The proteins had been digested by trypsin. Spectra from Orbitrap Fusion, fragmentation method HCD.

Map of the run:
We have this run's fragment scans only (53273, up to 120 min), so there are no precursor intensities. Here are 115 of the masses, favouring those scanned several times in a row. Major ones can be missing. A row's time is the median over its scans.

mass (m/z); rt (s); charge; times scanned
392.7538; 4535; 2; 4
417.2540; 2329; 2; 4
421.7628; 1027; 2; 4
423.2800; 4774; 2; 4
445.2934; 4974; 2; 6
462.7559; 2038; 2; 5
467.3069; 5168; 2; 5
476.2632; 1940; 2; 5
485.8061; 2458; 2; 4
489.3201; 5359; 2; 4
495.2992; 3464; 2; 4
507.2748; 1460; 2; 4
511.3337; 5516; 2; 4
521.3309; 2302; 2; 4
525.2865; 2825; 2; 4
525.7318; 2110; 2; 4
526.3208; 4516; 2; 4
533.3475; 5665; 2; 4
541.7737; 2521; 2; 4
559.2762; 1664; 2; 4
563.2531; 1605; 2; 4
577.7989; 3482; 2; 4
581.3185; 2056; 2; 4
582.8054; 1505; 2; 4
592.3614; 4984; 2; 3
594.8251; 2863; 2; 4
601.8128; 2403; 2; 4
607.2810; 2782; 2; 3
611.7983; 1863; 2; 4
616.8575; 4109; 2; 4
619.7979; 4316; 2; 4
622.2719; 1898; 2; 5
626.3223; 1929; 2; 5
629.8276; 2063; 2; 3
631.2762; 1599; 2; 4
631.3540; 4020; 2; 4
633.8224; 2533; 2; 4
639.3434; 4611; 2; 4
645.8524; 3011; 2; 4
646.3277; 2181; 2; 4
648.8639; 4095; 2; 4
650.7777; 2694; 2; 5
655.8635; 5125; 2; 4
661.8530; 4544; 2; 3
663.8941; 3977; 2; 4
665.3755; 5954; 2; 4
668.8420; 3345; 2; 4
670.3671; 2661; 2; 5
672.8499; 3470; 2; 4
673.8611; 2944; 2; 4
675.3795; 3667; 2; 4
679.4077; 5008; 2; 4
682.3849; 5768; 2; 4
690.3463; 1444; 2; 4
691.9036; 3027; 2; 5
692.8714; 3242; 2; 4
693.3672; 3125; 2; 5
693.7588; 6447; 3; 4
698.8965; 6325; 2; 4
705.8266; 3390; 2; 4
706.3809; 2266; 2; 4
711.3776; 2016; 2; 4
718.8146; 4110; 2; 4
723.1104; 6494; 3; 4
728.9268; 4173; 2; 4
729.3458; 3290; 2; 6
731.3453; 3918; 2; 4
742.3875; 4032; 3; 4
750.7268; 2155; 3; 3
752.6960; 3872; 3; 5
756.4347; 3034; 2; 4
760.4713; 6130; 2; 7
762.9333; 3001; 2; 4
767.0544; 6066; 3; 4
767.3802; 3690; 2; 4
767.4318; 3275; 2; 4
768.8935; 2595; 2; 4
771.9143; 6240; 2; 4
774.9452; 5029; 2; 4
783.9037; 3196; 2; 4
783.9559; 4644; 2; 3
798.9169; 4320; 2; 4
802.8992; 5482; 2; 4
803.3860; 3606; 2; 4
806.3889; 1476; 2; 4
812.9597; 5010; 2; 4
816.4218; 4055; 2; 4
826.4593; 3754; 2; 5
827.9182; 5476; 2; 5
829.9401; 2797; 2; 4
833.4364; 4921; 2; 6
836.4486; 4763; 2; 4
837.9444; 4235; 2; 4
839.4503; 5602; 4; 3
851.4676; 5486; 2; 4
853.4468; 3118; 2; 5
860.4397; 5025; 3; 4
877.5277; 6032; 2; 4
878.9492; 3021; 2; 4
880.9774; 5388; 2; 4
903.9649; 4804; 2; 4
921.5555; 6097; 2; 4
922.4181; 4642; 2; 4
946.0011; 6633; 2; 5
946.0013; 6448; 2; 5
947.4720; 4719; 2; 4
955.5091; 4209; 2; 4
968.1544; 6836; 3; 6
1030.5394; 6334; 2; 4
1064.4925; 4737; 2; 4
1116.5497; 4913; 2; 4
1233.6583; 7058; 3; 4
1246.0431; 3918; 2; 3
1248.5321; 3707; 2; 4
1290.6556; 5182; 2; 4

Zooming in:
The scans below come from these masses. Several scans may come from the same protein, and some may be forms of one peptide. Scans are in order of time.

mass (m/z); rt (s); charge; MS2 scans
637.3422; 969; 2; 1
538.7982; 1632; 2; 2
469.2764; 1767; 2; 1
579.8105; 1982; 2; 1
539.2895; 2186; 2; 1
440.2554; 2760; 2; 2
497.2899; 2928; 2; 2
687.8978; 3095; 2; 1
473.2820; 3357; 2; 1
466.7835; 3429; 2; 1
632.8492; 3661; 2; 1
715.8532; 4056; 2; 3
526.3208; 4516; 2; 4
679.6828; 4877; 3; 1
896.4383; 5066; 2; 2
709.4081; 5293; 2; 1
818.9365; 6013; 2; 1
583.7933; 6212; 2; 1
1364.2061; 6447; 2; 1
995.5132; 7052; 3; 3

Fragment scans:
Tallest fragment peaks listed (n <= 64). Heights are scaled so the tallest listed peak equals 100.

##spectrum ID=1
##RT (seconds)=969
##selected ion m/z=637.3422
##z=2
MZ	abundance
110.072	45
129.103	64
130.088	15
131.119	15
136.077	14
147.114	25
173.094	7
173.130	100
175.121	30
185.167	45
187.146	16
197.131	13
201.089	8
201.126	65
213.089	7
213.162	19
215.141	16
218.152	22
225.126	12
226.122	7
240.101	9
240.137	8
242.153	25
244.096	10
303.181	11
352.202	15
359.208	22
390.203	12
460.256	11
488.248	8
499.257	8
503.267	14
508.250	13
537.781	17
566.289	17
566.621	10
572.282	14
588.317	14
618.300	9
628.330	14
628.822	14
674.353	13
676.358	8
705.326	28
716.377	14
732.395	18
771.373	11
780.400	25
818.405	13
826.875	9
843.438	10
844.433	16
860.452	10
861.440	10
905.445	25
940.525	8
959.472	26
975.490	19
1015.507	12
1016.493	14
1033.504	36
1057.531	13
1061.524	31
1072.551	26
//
Proposed peptide: VIAEEQTINEK
Confidence: highly likely, 90%
Other contenders: nothing close
Fragment assignments:
129.103 → y1-H2O
130.088 → y1-NH3
147.114 → y1
185.167 → a2
213.162 → b2
390.203 → y3
628.330 → precursor-H2O^2+
732.395 → y6
843.438 → y7-H2O
861.440 → y7
1061.524 → y9

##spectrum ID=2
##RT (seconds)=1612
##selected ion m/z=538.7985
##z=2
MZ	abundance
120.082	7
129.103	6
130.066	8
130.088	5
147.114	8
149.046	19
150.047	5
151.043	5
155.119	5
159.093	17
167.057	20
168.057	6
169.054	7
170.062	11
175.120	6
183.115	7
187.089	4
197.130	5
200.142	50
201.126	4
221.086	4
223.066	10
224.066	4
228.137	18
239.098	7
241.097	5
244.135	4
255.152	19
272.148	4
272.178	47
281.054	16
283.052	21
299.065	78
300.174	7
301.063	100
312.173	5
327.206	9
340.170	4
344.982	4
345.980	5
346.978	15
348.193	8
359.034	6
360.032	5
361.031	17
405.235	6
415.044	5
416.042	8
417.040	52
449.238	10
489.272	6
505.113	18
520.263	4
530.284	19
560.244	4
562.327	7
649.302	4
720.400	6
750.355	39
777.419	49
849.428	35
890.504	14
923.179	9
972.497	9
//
Proposed peptide: WLGGTLTNSK
Confidence: almost certain, 99%
Other contenders: nothing close
Fragment assignments:
129.103 → y1-H2O
130.088 → y1-NH3
147.114 → y1
159.093 → immonium W
272.178 → a2
300.174 → b2
348.193 → y3
449.238 → y4
530.284 → precursor-NH3^2+
562.327 → y5
720.400 → y7
777.419 → y8
890.504 → y9
Apparently also in the isolation window: NLVTEDVMR (2+, m/z 538.78): y1 175.120, b2 228.137, b3 327.206, y3 405.235, y4 520.263, y5 649.302, y6 750.355, y7 849.428

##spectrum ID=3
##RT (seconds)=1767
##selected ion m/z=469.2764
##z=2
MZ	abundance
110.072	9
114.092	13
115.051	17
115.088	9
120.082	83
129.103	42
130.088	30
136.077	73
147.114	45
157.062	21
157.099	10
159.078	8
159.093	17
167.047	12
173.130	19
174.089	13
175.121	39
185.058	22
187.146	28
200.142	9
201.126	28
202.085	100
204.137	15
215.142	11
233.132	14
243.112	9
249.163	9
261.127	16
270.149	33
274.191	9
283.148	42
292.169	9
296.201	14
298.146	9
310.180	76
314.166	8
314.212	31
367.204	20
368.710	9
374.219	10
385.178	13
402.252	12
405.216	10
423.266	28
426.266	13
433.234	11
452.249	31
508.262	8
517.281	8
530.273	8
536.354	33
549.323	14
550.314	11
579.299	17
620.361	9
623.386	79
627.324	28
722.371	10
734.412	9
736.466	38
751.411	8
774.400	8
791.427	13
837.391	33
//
Proposed peptide: SNISLLYK
Confidence: almost certain, 99%
Other contenders: nothing close
Fragment assignments:
129.103 → y1-H2O
130.088 → y1-NH3
136.077 → immonium Y
147.114 → y1
174.089 → a2
185.058 → b2-NH3
202.085 → b2
292.169 → y2-H2O
296.201 → int. ISL-H2O
298.146 → b3-NH3
310.180 → y2
314.212 → int. ISL
385.178 → b4-NH3
423.266 → y3
536.354 → y4
623.386 → y5
736.466 → y6
774.400 → b7-NH3
791.427 → b7

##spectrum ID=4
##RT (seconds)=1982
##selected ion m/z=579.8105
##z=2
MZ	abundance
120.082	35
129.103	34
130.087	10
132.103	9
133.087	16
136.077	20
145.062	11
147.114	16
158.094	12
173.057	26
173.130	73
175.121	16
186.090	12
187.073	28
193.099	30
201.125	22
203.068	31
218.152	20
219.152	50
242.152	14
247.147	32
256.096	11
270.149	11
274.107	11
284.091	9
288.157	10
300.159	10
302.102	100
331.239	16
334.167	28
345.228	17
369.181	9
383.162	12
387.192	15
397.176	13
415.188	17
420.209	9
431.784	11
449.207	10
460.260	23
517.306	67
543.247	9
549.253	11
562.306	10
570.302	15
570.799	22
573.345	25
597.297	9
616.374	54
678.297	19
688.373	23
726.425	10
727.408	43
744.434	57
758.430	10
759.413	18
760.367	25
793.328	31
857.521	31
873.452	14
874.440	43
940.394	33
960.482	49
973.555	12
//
Proposed peptide: N(+0.98)GEIQVGEIAK
Confidence: almost certain, 99%
Other contenders: nothing close
Fragment assignments:
129.103 → y1-H2O
130.087 → y1-NH3
145.062 → a2
147.114 → y1
173.057 → b2
201.125 → y2-NH3
218.152 → y2
274.107 → a3
284.091 → b3-H2O
300.159 → int. GEI
302.102 → b3
331.239 → y3
387.192 → a4
397.176 → b4-H2O
415.188 → b4
517.306 → y5
543.247 → b5
570.799 → precursor-H2O^2+
616.374 → y6
726.425 → y7-H2O
727.408 → y7-NH3
744.434 → y7
857.521 → y8

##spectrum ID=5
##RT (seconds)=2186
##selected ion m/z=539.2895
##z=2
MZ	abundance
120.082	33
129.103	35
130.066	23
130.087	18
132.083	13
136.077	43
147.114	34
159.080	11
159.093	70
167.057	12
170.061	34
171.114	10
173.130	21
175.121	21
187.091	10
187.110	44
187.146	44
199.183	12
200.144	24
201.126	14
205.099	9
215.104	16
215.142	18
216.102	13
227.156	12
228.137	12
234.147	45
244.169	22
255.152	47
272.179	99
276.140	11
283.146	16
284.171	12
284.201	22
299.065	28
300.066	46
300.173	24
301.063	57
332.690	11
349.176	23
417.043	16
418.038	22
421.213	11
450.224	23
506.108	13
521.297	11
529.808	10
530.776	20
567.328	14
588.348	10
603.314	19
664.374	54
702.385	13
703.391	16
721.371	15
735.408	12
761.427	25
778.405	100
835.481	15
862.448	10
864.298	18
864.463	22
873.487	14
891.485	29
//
Against scan 2, this peptide measures about 0.98 Da heavier. Recurring here: that scan's b2 and y1. Shifted by that mass: that scan's y3 to 349.176, y4 to 450.224, y7 to 721.371, y8 to 778.405, y9 to 891.485.
Proposed peptide: WLGGTLTN(+0.98)SK
Confidence: almost certain, 99%
Other contenders: nothing close
Fragment assignments:
129.103 → y1-H2O
130.087 → y1-NH3
147.114 → y1
159.093 → immonium W
216.102 → int. GGT
228.137 → int. LGG
234.147 → y2
272.179 → a2
300.173 → b2
349.176 → y3
450.224 → y4
530.776 → precursor-NH3^2+
721.371 → y7
778.405 → y8
873.487 → y9-H2O
891.485 → y9

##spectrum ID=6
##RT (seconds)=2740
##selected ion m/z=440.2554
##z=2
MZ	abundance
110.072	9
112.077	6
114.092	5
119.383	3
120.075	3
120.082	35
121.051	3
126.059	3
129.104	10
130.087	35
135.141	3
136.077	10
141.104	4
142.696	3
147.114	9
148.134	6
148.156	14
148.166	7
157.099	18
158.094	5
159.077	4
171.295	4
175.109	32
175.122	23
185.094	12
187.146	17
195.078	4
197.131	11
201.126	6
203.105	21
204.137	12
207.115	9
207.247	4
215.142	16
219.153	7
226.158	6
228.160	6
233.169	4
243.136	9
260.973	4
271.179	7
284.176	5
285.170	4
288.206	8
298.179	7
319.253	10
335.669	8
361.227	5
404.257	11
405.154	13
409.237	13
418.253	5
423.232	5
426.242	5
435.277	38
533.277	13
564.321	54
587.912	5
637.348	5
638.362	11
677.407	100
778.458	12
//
Proposed peptide: TTLEFLR
Confidence: almost certain, 99%
Other contenders: nothing close
Fragment assignments:
120.082 → immonium F
158.094 → y1-NH3
175.109 → a2
175.122 → y1
185.094 → b2-H2O
187.146 → int. TL-CO
197.131 → int. TL-H2O
203.105 → b2
215.142 → int. TL
243.136 → int. LE
271.179 → y2-NH3
288.206 → y2
298.179 → b3-H2O
418.253 → y3-NH3
435.277 → y3
564.321 → y4
677.407 → y5
778.458 → y6

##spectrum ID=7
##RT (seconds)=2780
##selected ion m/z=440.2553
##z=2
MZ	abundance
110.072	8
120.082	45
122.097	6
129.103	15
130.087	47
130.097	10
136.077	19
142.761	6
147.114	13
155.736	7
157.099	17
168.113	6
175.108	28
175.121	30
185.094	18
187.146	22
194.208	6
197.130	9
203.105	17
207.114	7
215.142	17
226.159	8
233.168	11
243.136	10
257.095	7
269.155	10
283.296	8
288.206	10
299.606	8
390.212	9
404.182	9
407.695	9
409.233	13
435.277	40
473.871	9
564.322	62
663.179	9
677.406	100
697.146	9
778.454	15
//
The same precursor as scan 6. The peaks in common include that scan's b2, y1, y2, y3, y4, y5 and y6.
Proposed peptide: TTLEFLR
Confidence: almost certain, 99%
Other contenders: nothing close
Fragment assignments:
120.082 → immonium F
175.108 → a2
175.121 → y1
185.094 → b2-H2O
187.146 → int. TL-CO
197.130 → int. TL-H2O
203.105 → b2
215.142 → int. TL
243.136 → int. LE
288.206 → y2
435.277 → y3
564.322 → y4
677.406 → y5
778.454 → y6

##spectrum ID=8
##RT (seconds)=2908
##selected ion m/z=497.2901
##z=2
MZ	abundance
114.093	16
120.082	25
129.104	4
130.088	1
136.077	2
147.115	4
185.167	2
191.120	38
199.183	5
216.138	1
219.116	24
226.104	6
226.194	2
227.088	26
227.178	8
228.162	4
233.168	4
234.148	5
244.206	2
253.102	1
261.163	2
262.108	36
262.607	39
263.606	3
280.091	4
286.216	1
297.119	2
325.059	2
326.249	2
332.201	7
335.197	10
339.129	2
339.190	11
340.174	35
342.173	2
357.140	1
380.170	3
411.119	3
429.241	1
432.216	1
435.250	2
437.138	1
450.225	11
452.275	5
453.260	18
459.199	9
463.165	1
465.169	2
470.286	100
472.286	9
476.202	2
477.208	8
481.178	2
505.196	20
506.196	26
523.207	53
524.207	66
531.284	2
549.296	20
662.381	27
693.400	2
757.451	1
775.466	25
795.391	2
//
Proposed peptide: AFLLVDTSK
Confidence: almost certain, 99%
Other contenders: nothing close
Fragment assignments:
120.082 → immonium F
129.104 → y1-H2O
130.088 → y1-NH3
147.115 → y1
191.120 → a2
216.138 → y2-H2O
219.116 → b2
234.148 → y2
326.249 → int. LLV
332.201 → b3
335.197 → y3
429.241 → int. LVDT
432.216 → y4-H2O
450.225 → y4
453.260 → y8-NH3^2+
531.284 → y5-H2O
549.296 → y5
662.381 → y6
757.451 → y7-H2O
775.466 → y7

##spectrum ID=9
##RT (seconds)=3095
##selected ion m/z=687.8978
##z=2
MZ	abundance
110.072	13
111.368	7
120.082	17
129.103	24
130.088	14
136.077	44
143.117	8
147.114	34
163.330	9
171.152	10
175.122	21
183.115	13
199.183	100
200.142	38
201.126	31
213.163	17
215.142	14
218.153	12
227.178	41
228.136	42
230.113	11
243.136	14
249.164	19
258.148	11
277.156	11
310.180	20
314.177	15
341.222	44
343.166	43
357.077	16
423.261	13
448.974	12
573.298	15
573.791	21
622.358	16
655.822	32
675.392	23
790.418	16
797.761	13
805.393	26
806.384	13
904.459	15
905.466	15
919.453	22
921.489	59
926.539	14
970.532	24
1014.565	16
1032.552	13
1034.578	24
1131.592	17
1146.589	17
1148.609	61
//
Proposed peptide: IININNAAQIYK
Confidence: almost certain, 99%
Other contenders: nothing close
Fragment assignments:
129.103 → y1-H2O
130.088 → y1-NH3
136.077 → immonium Y
147.114 → y1
199.183 → a2
200.142 → int. IN-CO
227.178 → b2
228.136 → int. IN
249.164 → int. IY-CO
277.156 → int. IY
310.180 → y2
341.222 → b3
423.261 → y3
622.358 → y5
790.418 → y7-NH3
904.459 → y8-NH3
905.466 → y8-NH3 13C
921.489 → y8
1034.578 → y9
1131.592 → y10-NH3
1148.609 → y10

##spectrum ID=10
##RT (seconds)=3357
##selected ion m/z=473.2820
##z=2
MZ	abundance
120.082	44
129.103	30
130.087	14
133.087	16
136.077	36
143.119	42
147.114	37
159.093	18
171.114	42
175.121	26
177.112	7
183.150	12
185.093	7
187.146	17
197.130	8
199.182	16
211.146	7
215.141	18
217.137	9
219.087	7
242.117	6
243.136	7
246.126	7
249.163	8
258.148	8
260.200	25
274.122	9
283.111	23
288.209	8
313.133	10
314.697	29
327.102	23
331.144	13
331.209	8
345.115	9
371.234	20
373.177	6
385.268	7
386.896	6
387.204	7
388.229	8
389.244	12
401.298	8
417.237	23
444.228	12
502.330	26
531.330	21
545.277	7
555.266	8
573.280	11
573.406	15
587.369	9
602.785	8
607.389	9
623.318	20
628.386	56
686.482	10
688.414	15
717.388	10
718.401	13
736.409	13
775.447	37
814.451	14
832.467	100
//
Proposed peptide: IGSWIEIK
Confidence: almost certain, 99%
Other contenders: nothing close
Fragment assignments:
129.103 → y1-H2O
130.087 → y1-NH3
143.119 → a2
147.114 → y1
159.093 → immonium W
171.114 → b2
258.148 → b3
260.200 → y2
313.133 → int. GSW-H2O
331.144 → int. GSW
371.234 → y3-H2O
388.229 → y6^2+
389.244 → y3
444.228 → b4
502.330 → y4
688.414 → y5
775.447 → y6
814.451 → y7-H2O
832.467 → y7

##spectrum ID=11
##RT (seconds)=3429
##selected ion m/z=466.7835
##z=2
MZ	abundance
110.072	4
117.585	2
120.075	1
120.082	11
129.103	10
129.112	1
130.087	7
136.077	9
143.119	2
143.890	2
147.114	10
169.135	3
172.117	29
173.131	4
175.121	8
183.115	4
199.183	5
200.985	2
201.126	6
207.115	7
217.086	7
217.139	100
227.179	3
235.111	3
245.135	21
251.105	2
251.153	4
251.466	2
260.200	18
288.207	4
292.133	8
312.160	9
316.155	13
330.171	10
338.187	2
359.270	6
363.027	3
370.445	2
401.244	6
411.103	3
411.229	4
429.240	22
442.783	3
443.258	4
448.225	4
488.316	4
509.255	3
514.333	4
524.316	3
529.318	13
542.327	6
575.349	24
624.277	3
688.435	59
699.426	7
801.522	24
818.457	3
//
Proposed peptide: MLLSEVIK
Confidence: almost certain, 99%
Other contenders: nothing close
Fragment assignments:
129.103 → y1-H2O
130.087 → y1-NH3
147.114 → y1
173.131 → int. LS-CO
183.115 → int. LS-H2O
199.183 → int. LL-CO
201.126 → int. LS
217.086 → int. SE
217.139 → a2
227.179 → int. LL
245.135 → b2
260.200 → y2
312.160 → int. LSE-H2O
316.155 → int. SEV
330.171 → int. LSE
359.270 → y3
429.240 → int. LSEV
443.258 → int. LLSE
488.316 → y4
575.349 → y5
688.435 → y6
801.522 → y7

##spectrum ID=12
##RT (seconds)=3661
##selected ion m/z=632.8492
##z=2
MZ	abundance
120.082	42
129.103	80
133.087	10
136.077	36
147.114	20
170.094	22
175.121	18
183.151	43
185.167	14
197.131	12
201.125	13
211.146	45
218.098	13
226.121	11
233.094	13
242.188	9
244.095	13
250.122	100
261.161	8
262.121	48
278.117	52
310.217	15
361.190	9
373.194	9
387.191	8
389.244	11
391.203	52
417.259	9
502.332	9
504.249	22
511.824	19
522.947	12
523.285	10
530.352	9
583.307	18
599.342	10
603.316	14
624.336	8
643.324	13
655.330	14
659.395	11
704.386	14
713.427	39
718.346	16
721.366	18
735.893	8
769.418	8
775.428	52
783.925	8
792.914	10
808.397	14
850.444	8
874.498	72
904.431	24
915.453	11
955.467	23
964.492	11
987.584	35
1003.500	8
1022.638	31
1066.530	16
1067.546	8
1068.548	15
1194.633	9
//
Proposed peptide: NYIVASDLLEK
Confidence: almost certain, 99%
Other contenders: nothing close
Fragment assignments:
129.103 → y1-H2O
136.077 → immonium Y
147.114 → y1
250.122 → a2
278.117 → b2
373.194 → b3-H2O
387.191 → int. ASDL
389.244 → y3
391.203 → b3
502.332 → y4
599.342 → y5-H2O
624.336 → precursor-NH3^2+
704.386 → y6
775.428 → y7
874.498 → y8
987.584 → y9
Apparently also in the isolation window: FNVWDVGGQDK (2+, m/z 632.81): b2 262.121, b3 361.190, y5 504.249, y6 603.316, y7 718.346, y8 904.431, y9 1003.500

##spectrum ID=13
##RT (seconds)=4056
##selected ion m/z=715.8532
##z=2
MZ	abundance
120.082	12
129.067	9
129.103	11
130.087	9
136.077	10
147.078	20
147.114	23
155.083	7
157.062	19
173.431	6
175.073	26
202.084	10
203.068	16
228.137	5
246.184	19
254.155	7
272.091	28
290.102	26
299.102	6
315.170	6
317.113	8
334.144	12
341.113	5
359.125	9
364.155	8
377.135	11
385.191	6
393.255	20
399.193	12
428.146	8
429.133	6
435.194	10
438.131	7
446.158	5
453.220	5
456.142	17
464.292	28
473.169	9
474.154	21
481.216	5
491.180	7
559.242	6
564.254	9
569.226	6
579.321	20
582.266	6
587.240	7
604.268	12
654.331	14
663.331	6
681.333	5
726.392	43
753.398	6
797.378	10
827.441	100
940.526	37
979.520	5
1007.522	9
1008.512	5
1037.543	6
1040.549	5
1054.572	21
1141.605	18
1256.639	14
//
Proposed peptide: SSDSNLTFDAFVK
Confidence: almost certain, 99%
Other contenders: nothing close
Fragment assignments:
120.082 → immonium F
129.103 → y1-H2O
130.087 → y1-NH3
147.078 → a2
147.114 → y1
157.062 → b2-H2O
175.073 → b2
202.084 → int. SN
203.068 → int. SD
228.137 → int. NL
246.184 → y2
272.091 → b3-H2O
290.102 → b3
299.102 → int. DSN-H2O
315.170 → int. SNL
317.113 → int. DSN
334.144 → int. FDA
359.125 → b4-H2O
364.155 → int. TFD
377.135 → b4
393.255 → y3
435.194 → int. TFDA
464.292 → y4
473.169 → b5-H2O
474.154 → b5-NH3
481.216 → int. FDAF
491.180 → b5
579.321 → y5
587.240 → b6-NH3
604.268 → b6
663.331 → y12-H2O^2+
726.392 → y6
827.441 → y7
940.526 → y8
1037.543 → y9-NH3
1054.572 → y9
1141.605 → y10
1256.639 → y11

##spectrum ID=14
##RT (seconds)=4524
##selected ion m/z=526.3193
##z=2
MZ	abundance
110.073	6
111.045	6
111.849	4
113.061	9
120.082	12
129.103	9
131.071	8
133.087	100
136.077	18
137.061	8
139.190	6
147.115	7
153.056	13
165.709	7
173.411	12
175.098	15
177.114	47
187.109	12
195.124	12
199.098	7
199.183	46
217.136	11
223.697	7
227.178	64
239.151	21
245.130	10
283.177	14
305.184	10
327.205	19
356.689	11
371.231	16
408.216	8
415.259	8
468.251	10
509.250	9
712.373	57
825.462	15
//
Proposed peptide: ILIPFYTGK
Confidence: almost certain, 99%
Other contenders: nothing close
Fragment assignments:
120.082 → immonium F
129.103 → y1-H2O
136.077 → immonium Y
147.115 → y1
187.109 → y2-NH3
199.183 → a2
217.136 → int. PF-CO
227.178 → b2
245.130 → int. PF
305.184 → y3
356.689 → y6^2+
468.251 → y4
712.373 → y6
825.462 → y7

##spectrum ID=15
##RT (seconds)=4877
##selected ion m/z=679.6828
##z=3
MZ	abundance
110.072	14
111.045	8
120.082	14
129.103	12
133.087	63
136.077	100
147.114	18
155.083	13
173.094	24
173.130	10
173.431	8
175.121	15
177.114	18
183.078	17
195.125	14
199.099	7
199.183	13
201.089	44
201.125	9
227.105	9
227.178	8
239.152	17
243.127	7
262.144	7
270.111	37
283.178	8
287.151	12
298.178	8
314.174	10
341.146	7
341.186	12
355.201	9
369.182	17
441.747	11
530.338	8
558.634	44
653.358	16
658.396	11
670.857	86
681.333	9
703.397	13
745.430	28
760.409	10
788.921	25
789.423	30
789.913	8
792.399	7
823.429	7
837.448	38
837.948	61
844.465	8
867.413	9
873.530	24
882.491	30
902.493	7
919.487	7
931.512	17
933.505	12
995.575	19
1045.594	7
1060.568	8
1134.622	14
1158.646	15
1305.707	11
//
Proposed peptide: EAYPGDVFYLHSQLLER
Confidence: almost certain, 99%
Other contenders: nothing close
Fragment assignments:
110.072 → immonium H
120.082 → immonium F
136.077 → immonium Y
173.094 → a2
175.121 → y1
183.078 → b2-H2O
201.089 → b2
270.111 → int. PGD
369.182 → int. PGDV
441.747 → y7^2+
530.338 → y4
558.634 → y14^3+
653.358 → y10^2+
658.396 → y5
745.430 → y6
760.409 → y12^2+
788.921 → y13^2+
789.423 → y13^2+ 13C
837.448 → y14^2+
837.948 → y14^2+ 13C
882.491 → y7
995.575 → y8
1158.646 → y9
1305.707 → y10

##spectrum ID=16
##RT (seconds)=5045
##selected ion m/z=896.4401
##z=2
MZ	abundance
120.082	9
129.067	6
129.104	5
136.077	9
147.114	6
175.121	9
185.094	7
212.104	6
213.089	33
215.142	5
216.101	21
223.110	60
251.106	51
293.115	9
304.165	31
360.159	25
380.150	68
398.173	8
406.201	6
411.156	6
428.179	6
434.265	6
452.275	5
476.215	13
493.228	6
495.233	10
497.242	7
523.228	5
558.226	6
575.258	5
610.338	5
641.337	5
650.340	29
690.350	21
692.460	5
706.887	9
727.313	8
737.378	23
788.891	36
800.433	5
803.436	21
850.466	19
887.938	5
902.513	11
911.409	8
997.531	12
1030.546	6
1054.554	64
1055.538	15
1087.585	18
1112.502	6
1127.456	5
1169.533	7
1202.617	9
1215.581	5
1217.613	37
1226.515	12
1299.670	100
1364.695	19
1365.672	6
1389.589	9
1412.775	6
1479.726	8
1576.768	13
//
Proposed peptide: TNPDFYGFISSESSIK
Confidence: almost certain, 99%
Other contenders: nothing close
Fragment assignments:
120.082 → immonium F
129.104 → y1-H2O
136.077 → immonium Y
147.114 → y1
216.101 → b2
360.159 → int. PDF
411.156 → b4-NH3
428.179 → b4
434.265 → y4
523.228 → int. PDFY
558.226 → b5-NH3
575.258 → b5
650.340 → y6
727.313 → int. PDFYGF
737.378 → y7
788.891 → y14^2+
850.466 → y8
997.531 → y9
1054.554 → y10
1217.613 → y11
1364.695 → y12
1479.726 → y13
1576.768 → y14

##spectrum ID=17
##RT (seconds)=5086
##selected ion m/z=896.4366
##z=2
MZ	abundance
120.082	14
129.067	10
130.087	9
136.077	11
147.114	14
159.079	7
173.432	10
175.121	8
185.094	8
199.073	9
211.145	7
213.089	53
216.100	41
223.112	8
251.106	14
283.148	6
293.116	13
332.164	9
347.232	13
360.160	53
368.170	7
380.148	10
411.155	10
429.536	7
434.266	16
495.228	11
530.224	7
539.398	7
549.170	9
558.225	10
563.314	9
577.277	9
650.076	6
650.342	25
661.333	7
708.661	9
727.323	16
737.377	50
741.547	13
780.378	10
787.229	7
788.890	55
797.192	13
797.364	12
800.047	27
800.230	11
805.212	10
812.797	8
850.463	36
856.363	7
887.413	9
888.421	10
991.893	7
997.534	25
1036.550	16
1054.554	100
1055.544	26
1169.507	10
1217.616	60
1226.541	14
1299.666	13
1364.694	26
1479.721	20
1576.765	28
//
Same precursor as scan 16. Shared peaks include scan 16's y8, y9, y10, y11, y12, y13, y14 and y14^2+.
Proposed peptide: TNPDFYGFISSESSIK
Confidence: almost certain, 99%
Other contenders: nothing close
Fragment assignments:
120.082 → immonium F
130.087 → y1-NH3
136.077 → immonium Y
147.114 → y1
185.094 → int. PD-CO
199.073 → b2-NH3
213.089 → int. PD
216.100 → b2
347.232 → y3
360.160 → int. PDF
411.155 → b4-NH3
434.266 → y4
558.225 → b5-NH3
563.314 → y5
650.342 → y6
727.323 → int. PDFYGF
737.377 → y7
780.378 → y14-NH3^2+
788.890 → y14^2+
850.463 → y8
997.534 → y9
1036.550 → y10-H2O
1054.554 → y10
1217.616 → y11
1364.694 → y12
1479.721 → y13
1576.765 → y14

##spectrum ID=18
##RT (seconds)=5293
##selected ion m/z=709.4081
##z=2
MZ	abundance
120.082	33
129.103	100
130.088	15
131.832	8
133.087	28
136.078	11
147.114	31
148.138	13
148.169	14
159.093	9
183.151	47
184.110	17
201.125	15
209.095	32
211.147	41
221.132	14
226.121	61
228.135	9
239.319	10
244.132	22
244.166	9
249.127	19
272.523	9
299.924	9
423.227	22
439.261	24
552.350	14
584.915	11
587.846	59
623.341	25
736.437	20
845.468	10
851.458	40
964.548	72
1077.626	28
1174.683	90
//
Proposed peptide: DKPLIDLSIFEK
Confidence: almost certain, 99%
Other contenders: nothing close
Fragment assignments:
120.082 → immonium F
129.103 → y1-H2O
130.088 → y1-NH3
147.114 → y1
183.151 → int. PL-CO
201.125 → int. LS
211.147 → int. PL
226.121 → b2-H2O
244.132 → b2
423.227 → y3
439.261 → int. PLID
587.846 → y10^2+
623.341 → y5
736.437 → y6
851.458 → y7
964.548 → y8
1077.626 → y9
1174.683 → y10

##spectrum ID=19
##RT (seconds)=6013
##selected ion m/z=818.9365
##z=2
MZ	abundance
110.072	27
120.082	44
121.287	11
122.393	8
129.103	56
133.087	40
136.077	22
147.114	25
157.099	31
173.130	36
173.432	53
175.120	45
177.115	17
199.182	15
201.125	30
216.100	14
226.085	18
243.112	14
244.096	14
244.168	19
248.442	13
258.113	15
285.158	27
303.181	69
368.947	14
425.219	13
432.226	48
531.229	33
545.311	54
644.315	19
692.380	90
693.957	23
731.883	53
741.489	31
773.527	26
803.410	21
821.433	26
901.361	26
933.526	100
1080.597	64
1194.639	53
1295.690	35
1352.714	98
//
Proposed peptide: GVQGTNFLQFLEQR
Confidence: almost certain, 99%
Other contenders: nothing close
Fragment assignments:
120.082 → immonium F
129.103 → a2
157.099 → b2
175.120 → y1
216.100 → int. TN
258.113 → int. EQ
285.158 → b3
303.181 → y2
425.219 → b5-H2O
432.226 → y3
545.311 → y4
692.380 → y5
731.883 → y12-H2O^2+
803.410 → y6-NH3
933.526 → y7
1080.597 → y8
1194.639 → y9
1295.690 → y10
1352.714 → y11

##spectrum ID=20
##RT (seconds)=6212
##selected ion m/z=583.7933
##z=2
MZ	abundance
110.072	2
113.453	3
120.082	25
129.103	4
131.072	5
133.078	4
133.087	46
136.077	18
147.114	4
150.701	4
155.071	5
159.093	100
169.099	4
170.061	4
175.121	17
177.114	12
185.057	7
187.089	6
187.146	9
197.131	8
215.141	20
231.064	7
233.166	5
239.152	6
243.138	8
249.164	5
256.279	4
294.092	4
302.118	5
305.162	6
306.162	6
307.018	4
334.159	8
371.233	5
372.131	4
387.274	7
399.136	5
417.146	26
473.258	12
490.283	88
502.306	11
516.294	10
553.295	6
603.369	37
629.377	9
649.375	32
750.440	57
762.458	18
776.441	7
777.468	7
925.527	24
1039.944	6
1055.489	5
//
Proposed peptide: DDWFLPAFR
Confidence: almost certain, 99%
Other contenders: nothing close
Fragment assignments:
120.082 → immonium F
159.093 → immonium W
169.099 → int. PA
175.121 → y1
231.064 → b2
302.118 → int. DW
305.162 → y2-NH3
306.162 → int. WF-CO
334.159 → int. WF
399.136 → b3-H2O
417.146 → b3
473.258 → y4-NH3
490.283 → y4
603.369 → y5
750.440 → y6

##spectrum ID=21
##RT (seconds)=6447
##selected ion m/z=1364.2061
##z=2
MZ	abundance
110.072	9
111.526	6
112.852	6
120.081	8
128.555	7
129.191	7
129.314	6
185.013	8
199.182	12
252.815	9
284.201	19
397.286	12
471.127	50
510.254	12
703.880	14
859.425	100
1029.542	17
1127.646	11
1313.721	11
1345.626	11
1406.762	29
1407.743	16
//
Proposed peptide: IIGILDSDANPDFVDLGIPANDDSIK
Confidence: about even, 60%
Other contenders: nothing close
Fragment assignments:
120.081 → immonium F
199.182 → a2
284.201 → b3
397.286 → b4
859.425 → y8
1029.542 → y10

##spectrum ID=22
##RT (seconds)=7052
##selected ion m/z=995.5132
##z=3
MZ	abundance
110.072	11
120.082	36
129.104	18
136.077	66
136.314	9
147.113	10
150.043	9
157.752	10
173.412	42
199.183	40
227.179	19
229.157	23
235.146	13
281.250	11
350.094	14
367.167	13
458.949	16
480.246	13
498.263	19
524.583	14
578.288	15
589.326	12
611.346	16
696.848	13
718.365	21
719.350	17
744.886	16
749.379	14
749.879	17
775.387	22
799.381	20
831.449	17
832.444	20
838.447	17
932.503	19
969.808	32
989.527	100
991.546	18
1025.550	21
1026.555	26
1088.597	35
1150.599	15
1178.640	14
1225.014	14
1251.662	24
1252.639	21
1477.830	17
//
Proposed peptide: ILTGEFNHIPETYFAYVGTIEEALEK
Confidence: highly likely, 90%
Other contenders: nothing close
Fragment assignments:
110.072 → immonium H
120.082 → immonium F
129.104 → y1-H2O
136.077 → immonium Y
147.113 → y1
199.183 → a2
227.179 → b2
589.326 → y5
718.365 → y6
749.379 → b13-H2O^2+
749.879 → b13-NH3^2+
831.449 → y7
932.503 → y8
989.527 → y9
1025.550 → b9
1026.555 → b9 13C
1088.597 → y10
1251.662 → y11

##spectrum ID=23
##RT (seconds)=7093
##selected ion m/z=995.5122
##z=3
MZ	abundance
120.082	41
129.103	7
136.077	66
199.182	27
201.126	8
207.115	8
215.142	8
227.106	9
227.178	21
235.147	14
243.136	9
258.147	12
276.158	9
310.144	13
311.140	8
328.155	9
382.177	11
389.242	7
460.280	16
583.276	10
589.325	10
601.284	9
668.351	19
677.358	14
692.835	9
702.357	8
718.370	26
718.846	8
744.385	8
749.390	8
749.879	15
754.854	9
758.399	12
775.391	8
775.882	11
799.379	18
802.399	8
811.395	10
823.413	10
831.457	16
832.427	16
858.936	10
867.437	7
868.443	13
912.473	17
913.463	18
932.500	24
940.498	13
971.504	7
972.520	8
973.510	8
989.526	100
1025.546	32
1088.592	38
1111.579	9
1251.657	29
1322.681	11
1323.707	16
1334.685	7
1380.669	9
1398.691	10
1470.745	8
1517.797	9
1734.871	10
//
Same precursor as scan 22. Shared peaks include scan 22's b2, b9, y5, y6, y7, y8, y9 and y10.
Proposed peptide: ILTGEFNHIPETYFAYVGTIEEALEK
Confidence: almost certain, 99%
Other contenders: nothing close
Fragment assignments:
120.082 → immonium F
129.103 → y1-H2O
136.077 → immonium Y
199.182 → a2
215.142 → int. LT
227.106 → int. PE
227.178 → b2
243.136 → int. IE
258.147 → y2-H2O
276.158 → y2
310.144 → int. PET-H2O
311.140 → int. YF
328.155 → int. PET
382.177 → int. YFA
389.242 → y3
460.280 → y4
589.325 → y5
718.370 → y6
749.390 → b13-H2O^2+
749.879 → b13-NH3^2+
823.413 → b14-NH3^2+
831.457 → y7
858.936 → y15-NH3^2+
867.437 → b15^2+
912.473 → b8
932.500 → y8
971.504 → y9-H2O
989.526 → y9
1025.546 → b9
1088.592 → y10
1251.657 → b11
1322.681 → y12
1334.685 → b12-H2O

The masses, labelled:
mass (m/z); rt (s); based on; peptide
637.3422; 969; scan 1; VIAEEQTINEK
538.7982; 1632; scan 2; WLGGTLTNSK
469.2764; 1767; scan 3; SNISLLYK
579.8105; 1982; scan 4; N(+0.98)GEIQVGEIAK
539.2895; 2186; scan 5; WLGGTLTN(+0.98)SK
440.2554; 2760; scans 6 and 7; TTLEFLR
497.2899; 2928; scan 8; AFLLVDTSK
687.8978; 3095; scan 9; IININNAAQIYK
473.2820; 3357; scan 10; IGSWIEIK
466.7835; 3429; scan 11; MLLSEVIK
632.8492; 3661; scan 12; NYIVASDLLEK
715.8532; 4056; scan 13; SSDSNLTFDAFVK
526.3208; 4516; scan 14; ILIPFYTGK
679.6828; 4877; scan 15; EAYPGDVFYLHSQLLER
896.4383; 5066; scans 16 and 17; TNPDFYGFISSESSIK
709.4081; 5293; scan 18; DKPLIDLSIFEK
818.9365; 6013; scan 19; GVQGTNFLQFLEQR
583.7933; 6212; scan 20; DDWFLPAFR
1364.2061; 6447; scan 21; IIGILDSDANPDFVDLGIPANDDSIK (uncertain)
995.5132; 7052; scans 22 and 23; ILTGEFNHIPETYFAYVGTIEEALEK